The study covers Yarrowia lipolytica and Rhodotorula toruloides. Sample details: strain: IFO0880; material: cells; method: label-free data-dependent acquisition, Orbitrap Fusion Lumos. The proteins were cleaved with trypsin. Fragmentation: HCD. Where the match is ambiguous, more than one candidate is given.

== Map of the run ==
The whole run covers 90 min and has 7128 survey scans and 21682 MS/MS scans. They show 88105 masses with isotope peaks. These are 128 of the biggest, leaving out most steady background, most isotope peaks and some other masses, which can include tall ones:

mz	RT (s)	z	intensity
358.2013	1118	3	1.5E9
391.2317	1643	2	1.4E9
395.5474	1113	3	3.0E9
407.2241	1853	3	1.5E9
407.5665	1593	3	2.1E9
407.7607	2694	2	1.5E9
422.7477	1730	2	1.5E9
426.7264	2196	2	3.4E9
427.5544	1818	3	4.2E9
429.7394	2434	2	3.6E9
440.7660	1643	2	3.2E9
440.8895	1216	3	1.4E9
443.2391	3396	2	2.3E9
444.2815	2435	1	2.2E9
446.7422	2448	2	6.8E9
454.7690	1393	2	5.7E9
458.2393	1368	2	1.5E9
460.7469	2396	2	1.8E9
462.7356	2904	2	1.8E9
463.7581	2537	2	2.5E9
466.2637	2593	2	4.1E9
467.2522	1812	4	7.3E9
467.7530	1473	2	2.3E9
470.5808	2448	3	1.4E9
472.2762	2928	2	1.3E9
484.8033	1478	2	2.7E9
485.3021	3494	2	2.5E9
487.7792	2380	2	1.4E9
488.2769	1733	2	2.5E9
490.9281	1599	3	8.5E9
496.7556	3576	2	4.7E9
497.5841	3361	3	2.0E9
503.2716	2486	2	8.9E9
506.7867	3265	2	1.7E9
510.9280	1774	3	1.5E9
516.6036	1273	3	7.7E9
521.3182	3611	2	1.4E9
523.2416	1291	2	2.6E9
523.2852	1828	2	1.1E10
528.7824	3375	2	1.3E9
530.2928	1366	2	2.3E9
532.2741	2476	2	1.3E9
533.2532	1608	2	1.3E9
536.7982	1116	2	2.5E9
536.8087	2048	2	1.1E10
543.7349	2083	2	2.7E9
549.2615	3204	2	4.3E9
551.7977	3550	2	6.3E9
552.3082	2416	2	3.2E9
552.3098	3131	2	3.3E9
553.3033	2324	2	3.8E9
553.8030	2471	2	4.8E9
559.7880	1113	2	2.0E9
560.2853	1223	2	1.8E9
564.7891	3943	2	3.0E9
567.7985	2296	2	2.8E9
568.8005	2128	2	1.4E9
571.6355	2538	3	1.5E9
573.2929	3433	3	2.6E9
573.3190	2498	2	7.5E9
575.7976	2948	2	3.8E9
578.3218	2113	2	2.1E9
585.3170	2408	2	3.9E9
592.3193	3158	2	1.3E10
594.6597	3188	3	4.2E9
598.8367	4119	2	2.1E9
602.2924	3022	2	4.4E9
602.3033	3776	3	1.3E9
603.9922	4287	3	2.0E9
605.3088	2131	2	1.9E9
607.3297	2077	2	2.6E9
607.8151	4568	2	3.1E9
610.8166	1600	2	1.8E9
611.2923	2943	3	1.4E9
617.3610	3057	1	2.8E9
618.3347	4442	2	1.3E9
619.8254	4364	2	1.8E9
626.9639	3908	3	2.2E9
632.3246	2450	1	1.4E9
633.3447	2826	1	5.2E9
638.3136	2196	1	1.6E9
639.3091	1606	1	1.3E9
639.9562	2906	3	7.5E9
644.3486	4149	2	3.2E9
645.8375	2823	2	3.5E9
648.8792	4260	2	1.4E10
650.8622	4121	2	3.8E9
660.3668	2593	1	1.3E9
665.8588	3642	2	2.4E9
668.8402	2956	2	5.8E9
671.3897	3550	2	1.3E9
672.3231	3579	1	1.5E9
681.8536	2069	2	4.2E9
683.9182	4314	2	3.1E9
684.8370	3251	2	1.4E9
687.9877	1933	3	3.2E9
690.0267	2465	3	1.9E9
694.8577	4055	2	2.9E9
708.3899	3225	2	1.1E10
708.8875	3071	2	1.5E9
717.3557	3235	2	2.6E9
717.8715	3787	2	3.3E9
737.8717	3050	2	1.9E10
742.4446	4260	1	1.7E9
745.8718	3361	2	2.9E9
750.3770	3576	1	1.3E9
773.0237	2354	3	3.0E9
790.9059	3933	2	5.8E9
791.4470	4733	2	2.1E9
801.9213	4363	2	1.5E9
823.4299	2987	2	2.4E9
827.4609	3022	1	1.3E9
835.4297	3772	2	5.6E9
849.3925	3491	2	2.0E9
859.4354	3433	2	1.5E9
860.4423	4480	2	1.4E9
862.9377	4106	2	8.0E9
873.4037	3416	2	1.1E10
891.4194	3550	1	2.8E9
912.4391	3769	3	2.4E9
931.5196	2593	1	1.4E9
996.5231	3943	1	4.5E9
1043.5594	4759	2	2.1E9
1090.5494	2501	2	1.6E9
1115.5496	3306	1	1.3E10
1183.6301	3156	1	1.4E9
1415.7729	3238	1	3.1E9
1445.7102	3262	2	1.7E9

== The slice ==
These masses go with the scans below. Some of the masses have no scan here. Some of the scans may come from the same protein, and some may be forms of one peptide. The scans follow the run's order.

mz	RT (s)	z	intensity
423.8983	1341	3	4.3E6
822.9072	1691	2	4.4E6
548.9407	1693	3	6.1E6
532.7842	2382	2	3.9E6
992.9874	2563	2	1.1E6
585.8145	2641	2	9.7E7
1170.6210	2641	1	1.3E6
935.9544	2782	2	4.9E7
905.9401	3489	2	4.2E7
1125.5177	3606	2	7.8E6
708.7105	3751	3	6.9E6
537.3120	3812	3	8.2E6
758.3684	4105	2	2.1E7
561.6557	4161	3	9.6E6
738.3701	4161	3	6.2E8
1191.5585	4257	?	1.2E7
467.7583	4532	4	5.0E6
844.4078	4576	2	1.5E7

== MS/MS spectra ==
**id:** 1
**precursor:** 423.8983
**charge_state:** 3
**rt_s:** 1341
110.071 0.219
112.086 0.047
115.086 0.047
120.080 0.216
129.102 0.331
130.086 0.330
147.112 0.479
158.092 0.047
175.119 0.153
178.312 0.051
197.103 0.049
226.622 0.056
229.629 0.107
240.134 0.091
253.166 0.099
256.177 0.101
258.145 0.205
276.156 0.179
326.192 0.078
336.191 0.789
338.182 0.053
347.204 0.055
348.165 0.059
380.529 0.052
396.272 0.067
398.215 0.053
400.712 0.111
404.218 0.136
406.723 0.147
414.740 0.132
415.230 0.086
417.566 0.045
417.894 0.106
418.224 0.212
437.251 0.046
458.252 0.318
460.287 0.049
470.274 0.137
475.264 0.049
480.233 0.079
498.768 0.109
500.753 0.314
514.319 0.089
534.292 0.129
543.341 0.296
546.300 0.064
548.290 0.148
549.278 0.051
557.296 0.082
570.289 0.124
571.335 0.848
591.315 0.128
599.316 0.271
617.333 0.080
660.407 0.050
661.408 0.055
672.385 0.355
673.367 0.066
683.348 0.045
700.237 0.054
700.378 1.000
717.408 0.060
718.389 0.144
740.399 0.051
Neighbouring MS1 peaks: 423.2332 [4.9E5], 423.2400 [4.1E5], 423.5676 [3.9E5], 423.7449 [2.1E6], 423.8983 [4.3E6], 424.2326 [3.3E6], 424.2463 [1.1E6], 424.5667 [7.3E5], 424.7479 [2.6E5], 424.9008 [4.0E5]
Best match: LRAEEGRPWR
Conf.: 75%
Assignments:
y5(2+)	336.191
y3	458.252
y8(2+)	500.753
b5	599.316
parent-17(3+)	418.224
y1	175.119
b9(2+)	548.290
b7(2+)	406.723
b4	470.274
y9-17(2+)	570.289
y6(2+)	400.712
y3(2+)	229.629
parent-18(3+)	417.894
b2-17	253.166
y1-17	158.092
immonium R-17	112.086

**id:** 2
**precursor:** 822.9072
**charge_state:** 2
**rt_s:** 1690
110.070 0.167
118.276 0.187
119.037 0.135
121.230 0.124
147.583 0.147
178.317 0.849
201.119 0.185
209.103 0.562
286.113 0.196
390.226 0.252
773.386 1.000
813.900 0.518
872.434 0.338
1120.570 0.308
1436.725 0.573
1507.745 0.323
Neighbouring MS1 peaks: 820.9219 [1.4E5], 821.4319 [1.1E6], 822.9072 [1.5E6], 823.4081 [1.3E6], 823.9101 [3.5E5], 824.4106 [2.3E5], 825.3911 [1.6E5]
Best match: HATQSTFVPASAQSGR
Conf.: 90%
Assignments:
y8	773.386
b2	209.103
parent-18(2+)	813.900
b8	872.434
y15	1507.745
y11	1120.570
immonium H	110.070

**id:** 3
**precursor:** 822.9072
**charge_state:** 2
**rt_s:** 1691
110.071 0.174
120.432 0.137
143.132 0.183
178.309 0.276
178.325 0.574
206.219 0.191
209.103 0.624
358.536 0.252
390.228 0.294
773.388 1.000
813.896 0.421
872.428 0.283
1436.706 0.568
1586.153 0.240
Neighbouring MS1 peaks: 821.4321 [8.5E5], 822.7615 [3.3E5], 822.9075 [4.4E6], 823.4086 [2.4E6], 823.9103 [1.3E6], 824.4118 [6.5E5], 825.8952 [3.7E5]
The same precursor as scan 2 and at about the same time. Shared peaks include scan 2's b2, b8 and y8.
Best match: HATQSTFVPASAQSGR
Conf.: 60%
Assignments:
y8	773.388
b2	209.103
y14	1436.706
parent-18(2+)	813.896
b8	872.428
immonium H	110.071

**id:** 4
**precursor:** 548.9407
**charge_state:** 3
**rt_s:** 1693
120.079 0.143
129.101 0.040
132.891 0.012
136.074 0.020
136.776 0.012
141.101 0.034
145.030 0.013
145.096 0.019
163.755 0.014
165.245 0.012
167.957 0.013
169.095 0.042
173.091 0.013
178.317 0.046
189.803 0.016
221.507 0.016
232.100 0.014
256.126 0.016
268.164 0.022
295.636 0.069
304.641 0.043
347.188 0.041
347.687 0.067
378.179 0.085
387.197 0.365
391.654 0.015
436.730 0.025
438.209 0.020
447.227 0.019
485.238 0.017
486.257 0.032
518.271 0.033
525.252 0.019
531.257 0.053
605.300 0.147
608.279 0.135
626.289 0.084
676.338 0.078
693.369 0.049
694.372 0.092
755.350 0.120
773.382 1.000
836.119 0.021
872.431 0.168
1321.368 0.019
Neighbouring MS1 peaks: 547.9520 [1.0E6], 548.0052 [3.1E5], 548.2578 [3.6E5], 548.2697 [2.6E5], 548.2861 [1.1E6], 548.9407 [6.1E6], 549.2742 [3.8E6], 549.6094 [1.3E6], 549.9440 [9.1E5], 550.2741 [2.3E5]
Best match: HATQSTFVPASAQSGR
Conf.: 99%
Assignments:
y8	773.382
y8(2+)	387.197
b8	872.431
y6	605.300
immonium F	120.079
b6-18	608.279
b7-18	755.350
b7-18(2+)	378.179
b6	626.289
y7	676.338
b6-18(2+)	304.641
internal-PA	169.095
internal-PA-28	141.101
y5	518.271
y9(2+)	436.730
internal-VPA	268.164
b4	438.209
y4	447.227
internal-AT-28	145.096
b9(2+)	485.238
internal-PAS	256.126
internal-AT	173.091

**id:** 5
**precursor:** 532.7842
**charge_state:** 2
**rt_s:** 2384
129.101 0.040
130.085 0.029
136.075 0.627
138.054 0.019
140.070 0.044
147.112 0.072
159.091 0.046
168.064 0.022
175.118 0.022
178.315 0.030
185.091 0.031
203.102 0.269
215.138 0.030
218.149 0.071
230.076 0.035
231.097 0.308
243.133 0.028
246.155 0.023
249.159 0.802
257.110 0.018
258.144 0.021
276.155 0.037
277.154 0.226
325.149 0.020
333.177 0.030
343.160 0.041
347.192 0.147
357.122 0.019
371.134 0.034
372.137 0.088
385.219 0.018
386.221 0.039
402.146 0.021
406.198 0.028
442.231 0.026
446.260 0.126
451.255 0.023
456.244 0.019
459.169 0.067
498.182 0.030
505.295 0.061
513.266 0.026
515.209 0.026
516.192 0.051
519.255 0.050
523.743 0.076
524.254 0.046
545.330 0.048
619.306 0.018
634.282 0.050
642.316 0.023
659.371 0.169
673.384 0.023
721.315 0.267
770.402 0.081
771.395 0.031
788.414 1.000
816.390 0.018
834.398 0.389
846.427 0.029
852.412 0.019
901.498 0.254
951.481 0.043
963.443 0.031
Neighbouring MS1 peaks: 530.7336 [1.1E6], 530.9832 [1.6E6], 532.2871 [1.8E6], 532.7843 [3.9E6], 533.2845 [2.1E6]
Best match: YLENVVAEK
Conf.: 99%
Assignments:
y7	788.414
a2	249.159
immonium Y	136.075
y8	901.498
b2	277.154
y6	659.371
y3	347.192
y4	446.260
y7-18	770.402
y1	147.112
y5	545.330
internal-ENV	343.160
y1-18	129.101
y2	276.155
b7-18	771.395
internal-LE-28	215.138
y1-17	130.085
b3	406.198
internal-LE	243.133
internal-ENVV	442.231
y8(2+)	451.255
y2-18	258.144
internal-ENV-18	325.149
internal-LENV	456.244
b5	619.306

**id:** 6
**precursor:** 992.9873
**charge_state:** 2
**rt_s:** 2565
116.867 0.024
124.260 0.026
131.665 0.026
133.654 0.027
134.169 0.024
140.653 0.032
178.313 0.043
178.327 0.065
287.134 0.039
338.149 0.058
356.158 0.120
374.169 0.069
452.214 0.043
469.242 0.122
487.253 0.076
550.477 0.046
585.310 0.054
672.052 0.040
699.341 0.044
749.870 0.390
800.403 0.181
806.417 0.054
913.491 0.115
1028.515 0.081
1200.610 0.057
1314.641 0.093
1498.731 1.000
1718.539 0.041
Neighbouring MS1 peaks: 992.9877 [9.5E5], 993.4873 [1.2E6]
Best match: ANTSLPSGGTADIGSAGGPAGAR
Conf.: 90%
Assignments:
y18	1498.731
y18(2+)	749.870
y10	800.403
b5-18	469.242
b4-18	356.158
y11	913.491
y16	1314.641
y12	1028.515
b5	487.253
b4	374.169
y14	1200.610
y19(2+)	806.417
y7	585.310
b3	287.134

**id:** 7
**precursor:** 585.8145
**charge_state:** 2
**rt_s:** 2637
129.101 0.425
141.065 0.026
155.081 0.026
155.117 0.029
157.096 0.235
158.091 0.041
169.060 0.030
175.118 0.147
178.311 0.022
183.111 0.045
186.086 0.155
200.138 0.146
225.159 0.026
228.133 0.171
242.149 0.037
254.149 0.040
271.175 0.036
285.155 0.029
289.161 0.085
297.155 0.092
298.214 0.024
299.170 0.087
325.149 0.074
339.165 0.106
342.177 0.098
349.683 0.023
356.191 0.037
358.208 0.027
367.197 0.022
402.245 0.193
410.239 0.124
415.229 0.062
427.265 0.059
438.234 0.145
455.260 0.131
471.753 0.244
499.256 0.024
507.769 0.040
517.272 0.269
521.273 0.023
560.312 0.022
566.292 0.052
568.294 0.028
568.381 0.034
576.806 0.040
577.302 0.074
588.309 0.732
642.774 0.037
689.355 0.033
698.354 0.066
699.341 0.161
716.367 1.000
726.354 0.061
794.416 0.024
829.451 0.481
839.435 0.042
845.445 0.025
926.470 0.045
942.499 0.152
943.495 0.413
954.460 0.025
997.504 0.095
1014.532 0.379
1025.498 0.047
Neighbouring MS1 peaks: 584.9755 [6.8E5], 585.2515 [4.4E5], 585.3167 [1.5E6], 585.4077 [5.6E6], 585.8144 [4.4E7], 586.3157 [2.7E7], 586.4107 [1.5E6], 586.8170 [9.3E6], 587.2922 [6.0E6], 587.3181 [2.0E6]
Best match: GVANLQADLNR
Conf.: 99%
Assignments:
y6	716.367
y5	588.309
y7	829.451
a2	129.101
y8	943.495
y9	1014.532
y4	517.272
b2	157.096
y3	402.245
b3	228.133
y6-17	699.341
internal-AN	186.086
y1	175.118
a3	200.138
b5-17	438.234
b5	455.260
b4	342.177
y9-17	997.504
internal-ANL	299.170
y2	289.161
parent-17(2+)	577.302
b4-17	325.149
y6-18	698.354
y7(2+)	415.229
a5	427.265
b6-17	566.292
y8-17	926.470
y1-17	158.091
parent-18(2+)	576.806
y9(2+)	507.769
internal-LQ	242.149
internal-NLQ	356.191
internal-VAN	285.155
y4-18	499.256
y6-18(2+)	349.683

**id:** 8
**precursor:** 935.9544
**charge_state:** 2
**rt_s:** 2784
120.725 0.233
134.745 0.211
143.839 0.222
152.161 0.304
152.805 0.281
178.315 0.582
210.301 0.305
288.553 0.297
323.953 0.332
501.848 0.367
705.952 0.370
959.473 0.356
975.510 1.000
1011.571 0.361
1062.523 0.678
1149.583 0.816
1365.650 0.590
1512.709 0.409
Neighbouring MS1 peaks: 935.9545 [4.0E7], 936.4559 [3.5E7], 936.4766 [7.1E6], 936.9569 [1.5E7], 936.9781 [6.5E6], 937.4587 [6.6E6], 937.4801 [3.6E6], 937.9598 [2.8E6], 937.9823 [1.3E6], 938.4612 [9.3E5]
Best match: SGITFSESSPQSSTQSLK
Conf.: 90%
Assignments:
y9	975.510
y11	1149.583
y10	1062.523
y13	1365.650
y14	1512.709

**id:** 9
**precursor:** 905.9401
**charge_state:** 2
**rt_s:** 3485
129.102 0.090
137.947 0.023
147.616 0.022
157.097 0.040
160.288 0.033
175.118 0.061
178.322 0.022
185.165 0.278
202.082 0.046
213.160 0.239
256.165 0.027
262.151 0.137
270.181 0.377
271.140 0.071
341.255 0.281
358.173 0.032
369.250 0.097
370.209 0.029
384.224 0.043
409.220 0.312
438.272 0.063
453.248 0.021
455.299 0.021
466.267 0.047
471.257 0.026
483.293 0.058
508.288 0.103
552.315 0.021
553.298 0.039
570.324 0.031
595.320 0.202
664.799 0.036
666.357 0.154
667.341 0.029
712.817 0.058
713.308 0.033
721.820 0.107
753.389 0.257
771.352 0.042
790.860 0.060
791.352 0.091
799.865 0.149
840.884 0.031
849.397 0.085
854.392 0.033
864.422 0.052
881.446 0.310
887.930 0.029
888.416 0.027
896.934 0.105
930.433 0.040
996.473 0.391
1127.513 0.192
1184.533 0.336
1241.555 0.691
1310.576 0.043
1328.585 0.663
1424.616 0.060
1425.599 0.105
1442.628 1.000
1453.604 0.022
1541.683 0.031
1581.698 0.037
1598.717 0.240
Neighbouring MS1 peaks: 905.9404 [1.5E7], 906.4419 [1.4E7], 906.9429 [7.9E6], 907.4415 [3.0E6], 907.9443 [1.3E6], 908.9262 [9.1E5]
Best match: LVGVNSGGMDQSASVFSR
Conf.: 99%
Assignments:
y14	1442.628
y12	1241.555
y13	1328.585
y9	996.473
b3	270.181
y11	1184.533
y3	409.220
y8	881.446
a4	341.255
a2	185.165
y7	753.389
y16	1598.717
b2	213.160
y5	595.320
y10	1127.513
y6	666.357
y16(2+)	799.865
y2	262.151
y14(2+)	721.820
parent-18(2+)	896.934
y14-17	1425.599
y4	508.288
b4	369.250
y16-17(2+)	791.352
internal-VG-28	129.102
y17(2+)	849.397
internal-GVN	271.140
y1	175.118
y16-18(2+)	790.860
y14-18	1424.616
y14-18(2+)	712.817
b5	483.293
y8-17	864.422
b5-17	466.267
internal-NS	202.082
y13-18	1310.576
y15(2+)	771.352
internal-VG	157.097
b10	930.433
b6-17	553.298
y16-17	1581.698
y13(2+)	664.799
y14-17(2+)	713.308
internal-GVNS	358.173
b6	570.324
y17-17(2+)	840.884
internal-VGVN	370.209
b8-17	667.341
internal-VGV	256.165
b6-18	552.315
a5	455.299

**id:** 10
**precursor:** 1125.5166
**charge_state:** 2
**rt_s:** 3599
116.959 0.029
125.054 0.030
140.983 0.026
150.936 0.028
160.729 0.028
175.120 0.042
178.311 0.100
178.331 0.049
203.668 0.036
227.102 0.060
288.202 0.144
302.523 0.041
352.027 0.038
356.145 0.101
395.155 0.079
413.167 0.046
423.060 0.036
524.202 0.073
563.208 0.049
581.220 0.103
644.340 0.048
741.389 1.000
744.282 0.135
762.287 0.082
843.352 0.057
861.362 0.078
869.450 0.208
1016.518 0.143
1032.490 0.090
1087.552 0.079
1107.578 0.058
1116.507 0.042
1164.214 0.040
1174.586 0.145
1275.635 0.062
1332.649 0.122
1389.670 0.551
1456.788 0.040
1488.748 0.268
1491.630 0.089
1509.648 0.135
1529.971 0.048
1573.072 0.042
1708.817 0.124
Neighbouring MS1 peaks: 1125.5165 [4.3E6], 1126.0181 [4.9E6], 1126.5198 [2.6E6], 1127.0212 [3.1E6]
Best match: EGPEEGYVGGTSAFGAPPGSDLR
Conf.: 99%
Assignments:
y7	741.389
y15	1389.670
y16	1488.748
y9	869.450
y12	1174.586
y2	288.202
y10	1016.518
b7-18	744.282
b16	1509.648
y18	1708.817
y14	1332.649
b6-18	581.220
internal-PEE	356.145
y21(2+)	1032.490
b16-18	1491.630
b7	762.287
y11	1087.552
b4-18	395.155
b8	861.362
b5-18	524.202
y13	1275.635
internal-PE	227.102
b8-18	843.352
y6	644.340
b4	413.167
parent-18(2+)	1116.507
y1	175.120

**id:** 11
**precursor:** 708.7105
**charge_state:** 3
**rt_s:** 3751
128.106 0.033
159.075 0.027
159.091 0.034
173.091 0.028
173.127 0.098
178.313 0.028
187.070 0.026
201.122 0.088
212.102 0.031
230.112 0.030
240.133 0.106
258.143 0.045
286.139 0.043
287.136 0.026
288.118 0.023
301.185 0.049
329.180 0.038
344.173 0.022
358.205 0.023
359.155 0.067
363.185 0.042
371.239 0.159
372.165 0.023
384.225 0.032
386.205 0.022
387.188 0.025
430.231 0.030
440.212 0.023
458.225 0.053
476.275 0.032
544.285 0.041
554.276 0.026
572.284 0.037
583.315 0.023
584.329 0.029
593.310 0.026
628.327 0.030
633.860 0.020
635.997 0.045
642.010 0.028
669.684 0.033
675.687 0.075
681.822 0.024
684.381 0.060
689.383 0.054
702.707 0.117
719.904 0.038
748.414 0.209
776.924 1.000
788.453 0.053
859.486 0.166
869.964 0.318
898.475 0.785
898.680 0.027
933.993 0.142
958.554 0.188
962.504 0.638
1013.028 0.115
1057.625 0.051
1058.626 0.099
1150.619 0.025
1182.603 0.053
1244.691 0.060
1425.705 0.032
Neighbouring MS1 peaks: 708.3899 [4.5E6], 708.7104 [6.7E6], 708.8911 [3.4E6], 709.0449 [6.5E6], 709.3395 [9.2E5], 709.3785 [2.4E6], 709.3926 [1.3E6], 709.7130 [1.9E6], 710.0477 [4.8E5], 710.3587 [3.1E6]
Best match: VTGAGWGGATVSLVREPDVPR
Conf.: 99%
Assignments:
y15(2+)	776.924
y17(2+)	898.475
y19(2+)	962.504
y16(2+)	869.964
y14(2+)	748.414
y3	371.239
y18(2+)	933.993
parent-18(3+)	702.707
y20(2+)	1013.028
b3-18	240.133
a2	173.127
b2	201.122
y20(3+)	675.687
y12(2+)	684.381
a4	301.185
b3	258.143
a6	544.285
b4	329.180
y13(2+)	719.904
b6	572.284
immonium W	159.091
y10(2+)	584.329
internal-TG	159.075
b6-18	554.276
internal-TGAG	287.136
y10-17	1150.619
y5	583.315
a5	358.205
internal-GAGW	372.165
b5	386.205
y11(2+)	633.860
Likely interfering peptide: ATGEVVAVNVISEK, charge 2, m/z 708.39; its peaks: b2 173.091, b3 230.112, b4 359.155, y3 363.185, b5 458.225, b7 628.327, y6 689.383, y7 788.453, y8 859.486, y9 958.554, y10 1057.625

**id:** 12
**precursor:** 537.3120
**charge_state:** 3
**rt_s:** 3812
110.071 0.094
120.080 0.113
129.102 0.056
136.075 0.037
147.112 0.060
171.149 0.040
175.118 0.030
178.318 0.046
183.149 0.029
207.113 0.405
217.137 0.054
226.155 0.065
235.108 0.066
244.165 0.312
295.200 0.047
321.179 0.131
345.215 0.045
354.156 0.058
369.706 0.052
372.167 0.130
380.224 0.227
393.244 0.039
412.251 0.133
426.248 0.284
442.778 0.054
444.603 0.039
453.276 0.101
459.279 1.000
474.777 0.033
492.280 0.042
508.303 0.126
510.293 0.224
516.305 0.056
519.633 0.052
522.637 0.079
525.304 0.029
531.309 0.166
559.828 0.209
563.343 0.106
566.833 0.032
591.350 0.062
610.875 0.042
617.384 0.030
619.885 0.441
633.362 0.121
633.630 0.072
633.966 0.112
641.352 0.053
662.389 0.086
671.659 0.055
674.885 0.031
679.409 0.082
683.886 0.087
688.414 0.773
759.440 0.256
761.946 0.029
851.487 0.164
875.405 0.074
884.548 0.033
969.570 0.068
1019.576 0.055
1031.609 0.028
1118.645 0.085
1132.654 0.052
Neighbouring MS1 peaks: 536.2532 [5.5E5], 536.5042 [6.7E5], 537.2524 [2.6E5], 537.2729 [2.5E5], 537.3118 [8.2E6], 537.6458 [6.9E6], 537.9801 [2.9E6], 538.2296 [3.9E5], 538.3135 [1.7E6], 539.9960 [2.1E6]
Best match: SFHLRPLPAVFTPK
Conf.: 99%
Assignments:
y12(3+)	459.279
y12(2+)	688.414
y11(2+)	619.885
a2	207.113
y2	244.165
b7(2+)	426.248
y7	759.440
y7(2+)	380.224
b9(2+)	510.293
b10(2+)	559.828
parent-18(3+)	531.309
b7	851.487
b5(2+)	321.179
b3	372.167
y13(3+)	508.303
b11(2+)	633.362
immonium F	120.080
y10(2+)	563.343
immonium H	110.071
b12(2+)	683.886
y6	662.389
b10	1118.645
y12-18(2+)	679.409
y9	969.570
b2	235.108
y2-18	226.155
y5	591.350
y1	147.112
b3-18	354.156
y1-18	129.102
b9	1019.576
b5	641.352
b6(2+)	369.706
y3	345.215
y11-18(2+)	610.875
y4	492.280
b8(2+)	474.777
b12-18(2+)	674.885
y13(2+)	761.946

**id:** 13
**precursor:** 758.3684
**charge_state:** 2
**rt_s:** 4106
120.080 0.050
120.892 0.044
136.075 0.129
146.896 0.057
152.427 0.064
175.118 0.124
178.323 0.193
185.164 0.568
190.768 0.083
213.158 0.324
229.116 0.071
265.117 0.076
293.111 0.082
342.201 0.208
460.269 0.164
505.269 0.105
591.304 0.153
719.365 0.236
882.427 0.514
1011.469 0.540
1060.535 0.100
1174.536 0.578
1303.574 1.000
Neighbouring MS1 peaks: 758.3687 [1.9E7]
Best match: LVEYEYQMWVR
Conf.: 99%
Assignments:
y9	1303.574
y8	1174.536
a2	185.164
y7	1011.469
y6	882.427
b2	213.158
y5	719.365
b3	342.201
y3	460.269
y4	591.304
immonium Y	136.075
y1	175.118
b4	505.269
internal-EY	293.111
internal-EY-28	265.117
internal-VE	229.116

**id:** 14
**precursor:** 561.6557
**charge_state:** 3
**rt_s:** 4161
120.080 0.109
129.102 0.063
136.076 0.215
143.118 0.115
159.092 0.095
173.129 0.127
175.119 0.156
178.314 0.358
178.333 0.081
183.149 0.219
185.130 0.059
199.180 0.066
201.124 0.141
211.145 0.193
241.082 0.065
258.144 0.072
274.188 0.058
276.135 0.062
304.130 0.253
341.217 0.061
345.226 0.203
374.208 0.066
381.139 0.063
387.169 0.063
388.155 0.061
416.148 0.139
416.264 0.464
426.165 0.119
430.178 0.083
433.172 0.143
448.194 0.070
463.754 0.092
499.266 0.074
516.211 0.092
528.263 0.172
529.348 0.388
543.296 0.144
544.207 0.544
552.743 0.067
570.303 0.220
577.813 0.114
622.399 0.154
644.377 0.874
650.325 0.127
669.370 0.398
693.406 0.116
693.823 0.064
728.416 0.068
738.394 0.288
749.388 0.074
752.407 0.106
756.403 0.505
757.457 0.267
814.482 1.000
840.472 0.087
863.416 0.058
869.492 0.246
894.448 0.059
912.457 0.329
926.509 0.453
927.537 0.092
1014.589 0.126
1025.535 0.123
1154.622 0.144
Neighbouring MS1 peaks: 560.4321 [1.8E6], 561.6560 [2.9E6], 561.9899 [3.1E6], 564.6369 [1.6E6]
Best match: VRQDAVSLGLDLAAVR
Conf.: 99%
Assignments:
y8	814.482
y6	644.377
b7	756.403
y4	416.264
b9	926.509
b6	669.370
y5	529.348
b7-18	738.394
y7	757.457
b8	869.492
b5	570.303
y3	345.226
y1	175.119
b11	1154.622
internal-SL	201.124
internal-SL-28	173.129
y10	1014.589
b11(2+)	577.813
b2-17(2+)	120.080
b9(2+)	463.754
b4	499.266
internal-AVS	258.144
internal-LA	185.130
y2	274.188

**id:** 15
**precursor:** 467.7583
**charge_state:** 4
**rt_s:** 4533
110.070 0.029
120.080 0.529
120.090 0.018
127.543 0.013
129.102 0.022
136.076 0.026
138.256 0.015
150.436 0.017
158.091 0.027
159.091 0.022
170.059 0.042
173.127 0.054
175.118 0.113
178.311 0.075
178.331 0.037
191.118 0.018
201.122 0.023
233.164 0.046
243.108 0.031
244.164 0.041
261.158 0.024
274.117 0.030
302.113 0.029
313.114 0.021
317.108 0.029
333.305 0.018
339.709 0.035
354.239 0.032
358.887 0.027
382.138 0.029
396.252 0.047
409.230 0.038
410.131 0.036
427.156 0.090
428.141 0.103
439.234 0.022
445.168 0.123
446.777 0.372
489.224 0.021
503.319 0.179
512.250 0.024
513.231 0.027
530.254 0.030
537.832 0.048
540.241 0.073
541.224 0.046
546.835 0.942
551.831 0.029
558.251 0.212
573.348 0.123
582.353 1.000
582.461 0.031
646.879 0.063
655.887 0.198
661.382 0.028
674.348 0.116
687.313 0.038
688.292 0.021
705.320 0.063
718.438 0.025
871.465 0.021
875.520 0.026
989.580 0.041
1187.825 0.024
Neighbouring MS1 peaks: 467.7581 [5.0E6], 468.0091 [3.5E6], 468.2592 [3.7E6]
Best match: QNSDIFASLTLLRPHR
Conf.: 99%
Assignments:
y10(2+)	582.353
y9(2+)	546.835
immonium F	120.080
y7(2+)	446.777
b5	558.251
y11(2+)	655.887
y8(2+)	503.319
b4	445.168
y10-18(2+)	573.348
y1	175.118
b4-17	428.141
b4-18	427.156
b5-18	540.241
y11-18(2+)	646.879
b6	705.320
internal-SL-28	173.127
y9-18(2+)	537.832
y6(2+)	396.252
b5-17	541.224
internal-IF-28	233.164
b6-18	687.313
y3	409.230
y5(2+)	339.709
b2	243.108
a5	530.254
immonium H	110.070
internal-NSD	317.108
y5-17	661.382
y1-17	158.091
y7-17	875.520
internal-IF	261.158
internal-SL	201.122
b6-17	688.292
b3-17	313.114

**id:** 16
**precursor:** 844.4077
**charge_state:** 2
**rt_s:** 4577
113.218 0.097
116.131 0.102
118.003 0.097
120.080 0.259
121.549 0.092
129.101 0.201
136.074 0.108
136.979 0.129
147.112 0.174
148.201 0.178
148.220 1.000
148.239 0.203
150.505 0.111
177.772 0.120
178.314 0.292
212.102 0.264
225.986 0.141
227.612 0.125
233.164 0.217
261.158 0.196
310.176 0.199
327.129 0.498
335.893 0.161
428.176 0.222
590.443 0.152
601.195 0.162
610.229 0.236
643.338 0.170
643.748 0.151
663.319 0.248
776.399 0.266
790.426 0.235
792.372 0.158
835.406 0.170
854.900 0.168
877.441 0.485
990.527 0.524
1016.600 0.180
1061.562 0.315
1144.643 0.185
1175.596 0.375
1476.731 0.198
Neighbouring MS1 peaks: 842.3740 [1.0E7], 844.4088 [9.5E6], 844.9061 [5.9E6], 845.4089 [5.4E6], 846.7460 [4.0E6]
Best match: PNDWNALTLMNEAAK
Conf.: 99%
Assignments:
y9	990.527
b3	327.129
y8	877.441
y11	1175.596
y10	1061.562
y7	776.399
b2	212.102
y6	663.319
b5-17	610.229
y1-18	129.101
y13	1476.731
y1	147.112
parent-18(2+)	835.406

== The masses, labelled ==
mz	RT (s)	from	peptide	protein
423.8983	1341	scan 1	LRAEEGRPWR (uncertain)	ABC1 family-domain containing protein (A0A0K3CP43), if the peptide is right
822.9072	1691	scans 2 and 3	HATQSTFVPASAQSGR	FGENESH: predicted gene_16.127 protein (A0A0K3CRV6)
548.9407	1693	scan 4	HATQSTFVPASAQSGR	FGENESH: predicted gene_16.127 protein (A0A0K3CRV6)
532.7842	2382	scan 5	YLENVVAEK	FGENESH: predicted gene_16.127 protein (A0A0K3CRV6)
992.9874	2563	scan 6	ANTSLPSGGTADIGSAGGPAGAR	FGENESH: predicted gene_16.127 protein (A0A0K3CRV6)
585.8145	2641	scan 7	GVANLQADLNR	FGENESH: predicted gene_16.127 protein (A0A0K3CRV6)
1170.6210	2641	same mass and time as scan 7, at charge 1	GVANLQADLNR	FGENESH: predicted gene_16.127 protein (A0A0K3CRV6)
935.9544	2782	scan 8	SGITFSESSPQSSTQSLK	FGENESH: predicted gene_16.127 protein (A0A0K3CRV6)
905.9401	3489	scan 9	LVGVNSGGMDQSASVFSR	Galactokinase (A0A2T0AAD8)
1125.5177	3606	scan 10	EGPEEGYVGGTSAFGAPPGSDLR	Alpha/Beta hydrolase fold (A0A0K3CFK3)
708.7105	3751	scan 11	VTGAGWGGATVSLVREPDVPR	Galactokinase (A0A2T0AAD8)
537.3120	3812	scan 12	SFHLRPLPAVFTPK	FGENESH: predicted gene_16.127 protein (A0A0K3CRV6)
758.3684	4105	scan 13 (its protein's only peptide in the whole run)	LVEYEYQMWVR	BY PROTMAP: gi|342319919|gb|EGU11864.1| Pre-mRNA-processing ATP-dependent RNA helicase PRP5 [Rhodotorula glutinis ATCC 204091] (A0A0K3CDE0) (rests on one peptide)
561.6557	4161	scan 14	VRQDAVSLGLDLAAVR	FGENESH: predicted gene_16.127 protein (A0A0K3CRV6)
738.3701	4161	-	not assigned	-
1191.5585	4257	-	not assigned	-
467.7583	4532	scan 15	QNSDIFASLTLLRPHR	ABC1 family-domain containing protein (A0A0K3CP43)
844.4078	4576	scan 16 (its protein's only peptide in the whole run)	PNDWNALTLMNEAAK	tRNA(His) guanylyltransferase (A0A0K3CEK6) (rests on one peptide)

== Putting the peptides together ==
- Scans 2, 4, 5, 6, 7, 8, 12 and 14: 7 peptides of FGENESH: predicted gene_16.127 protein (FGENESH: predicted gene_16.127, A0A0K3CRV6). These scans cover residues 89-104, 430-452, 992-1005, 1132-1149, 1283-1309 and 1403-1411 of its 1482 residues. Scan 3 may belong here too.
- Scans 9 and 11: 2 peptides of Galactokinase (AAT19DRAFT_13990, A0A2T0AAD8). These scans cover residues 257-274 and 586-606 of its 648 residues.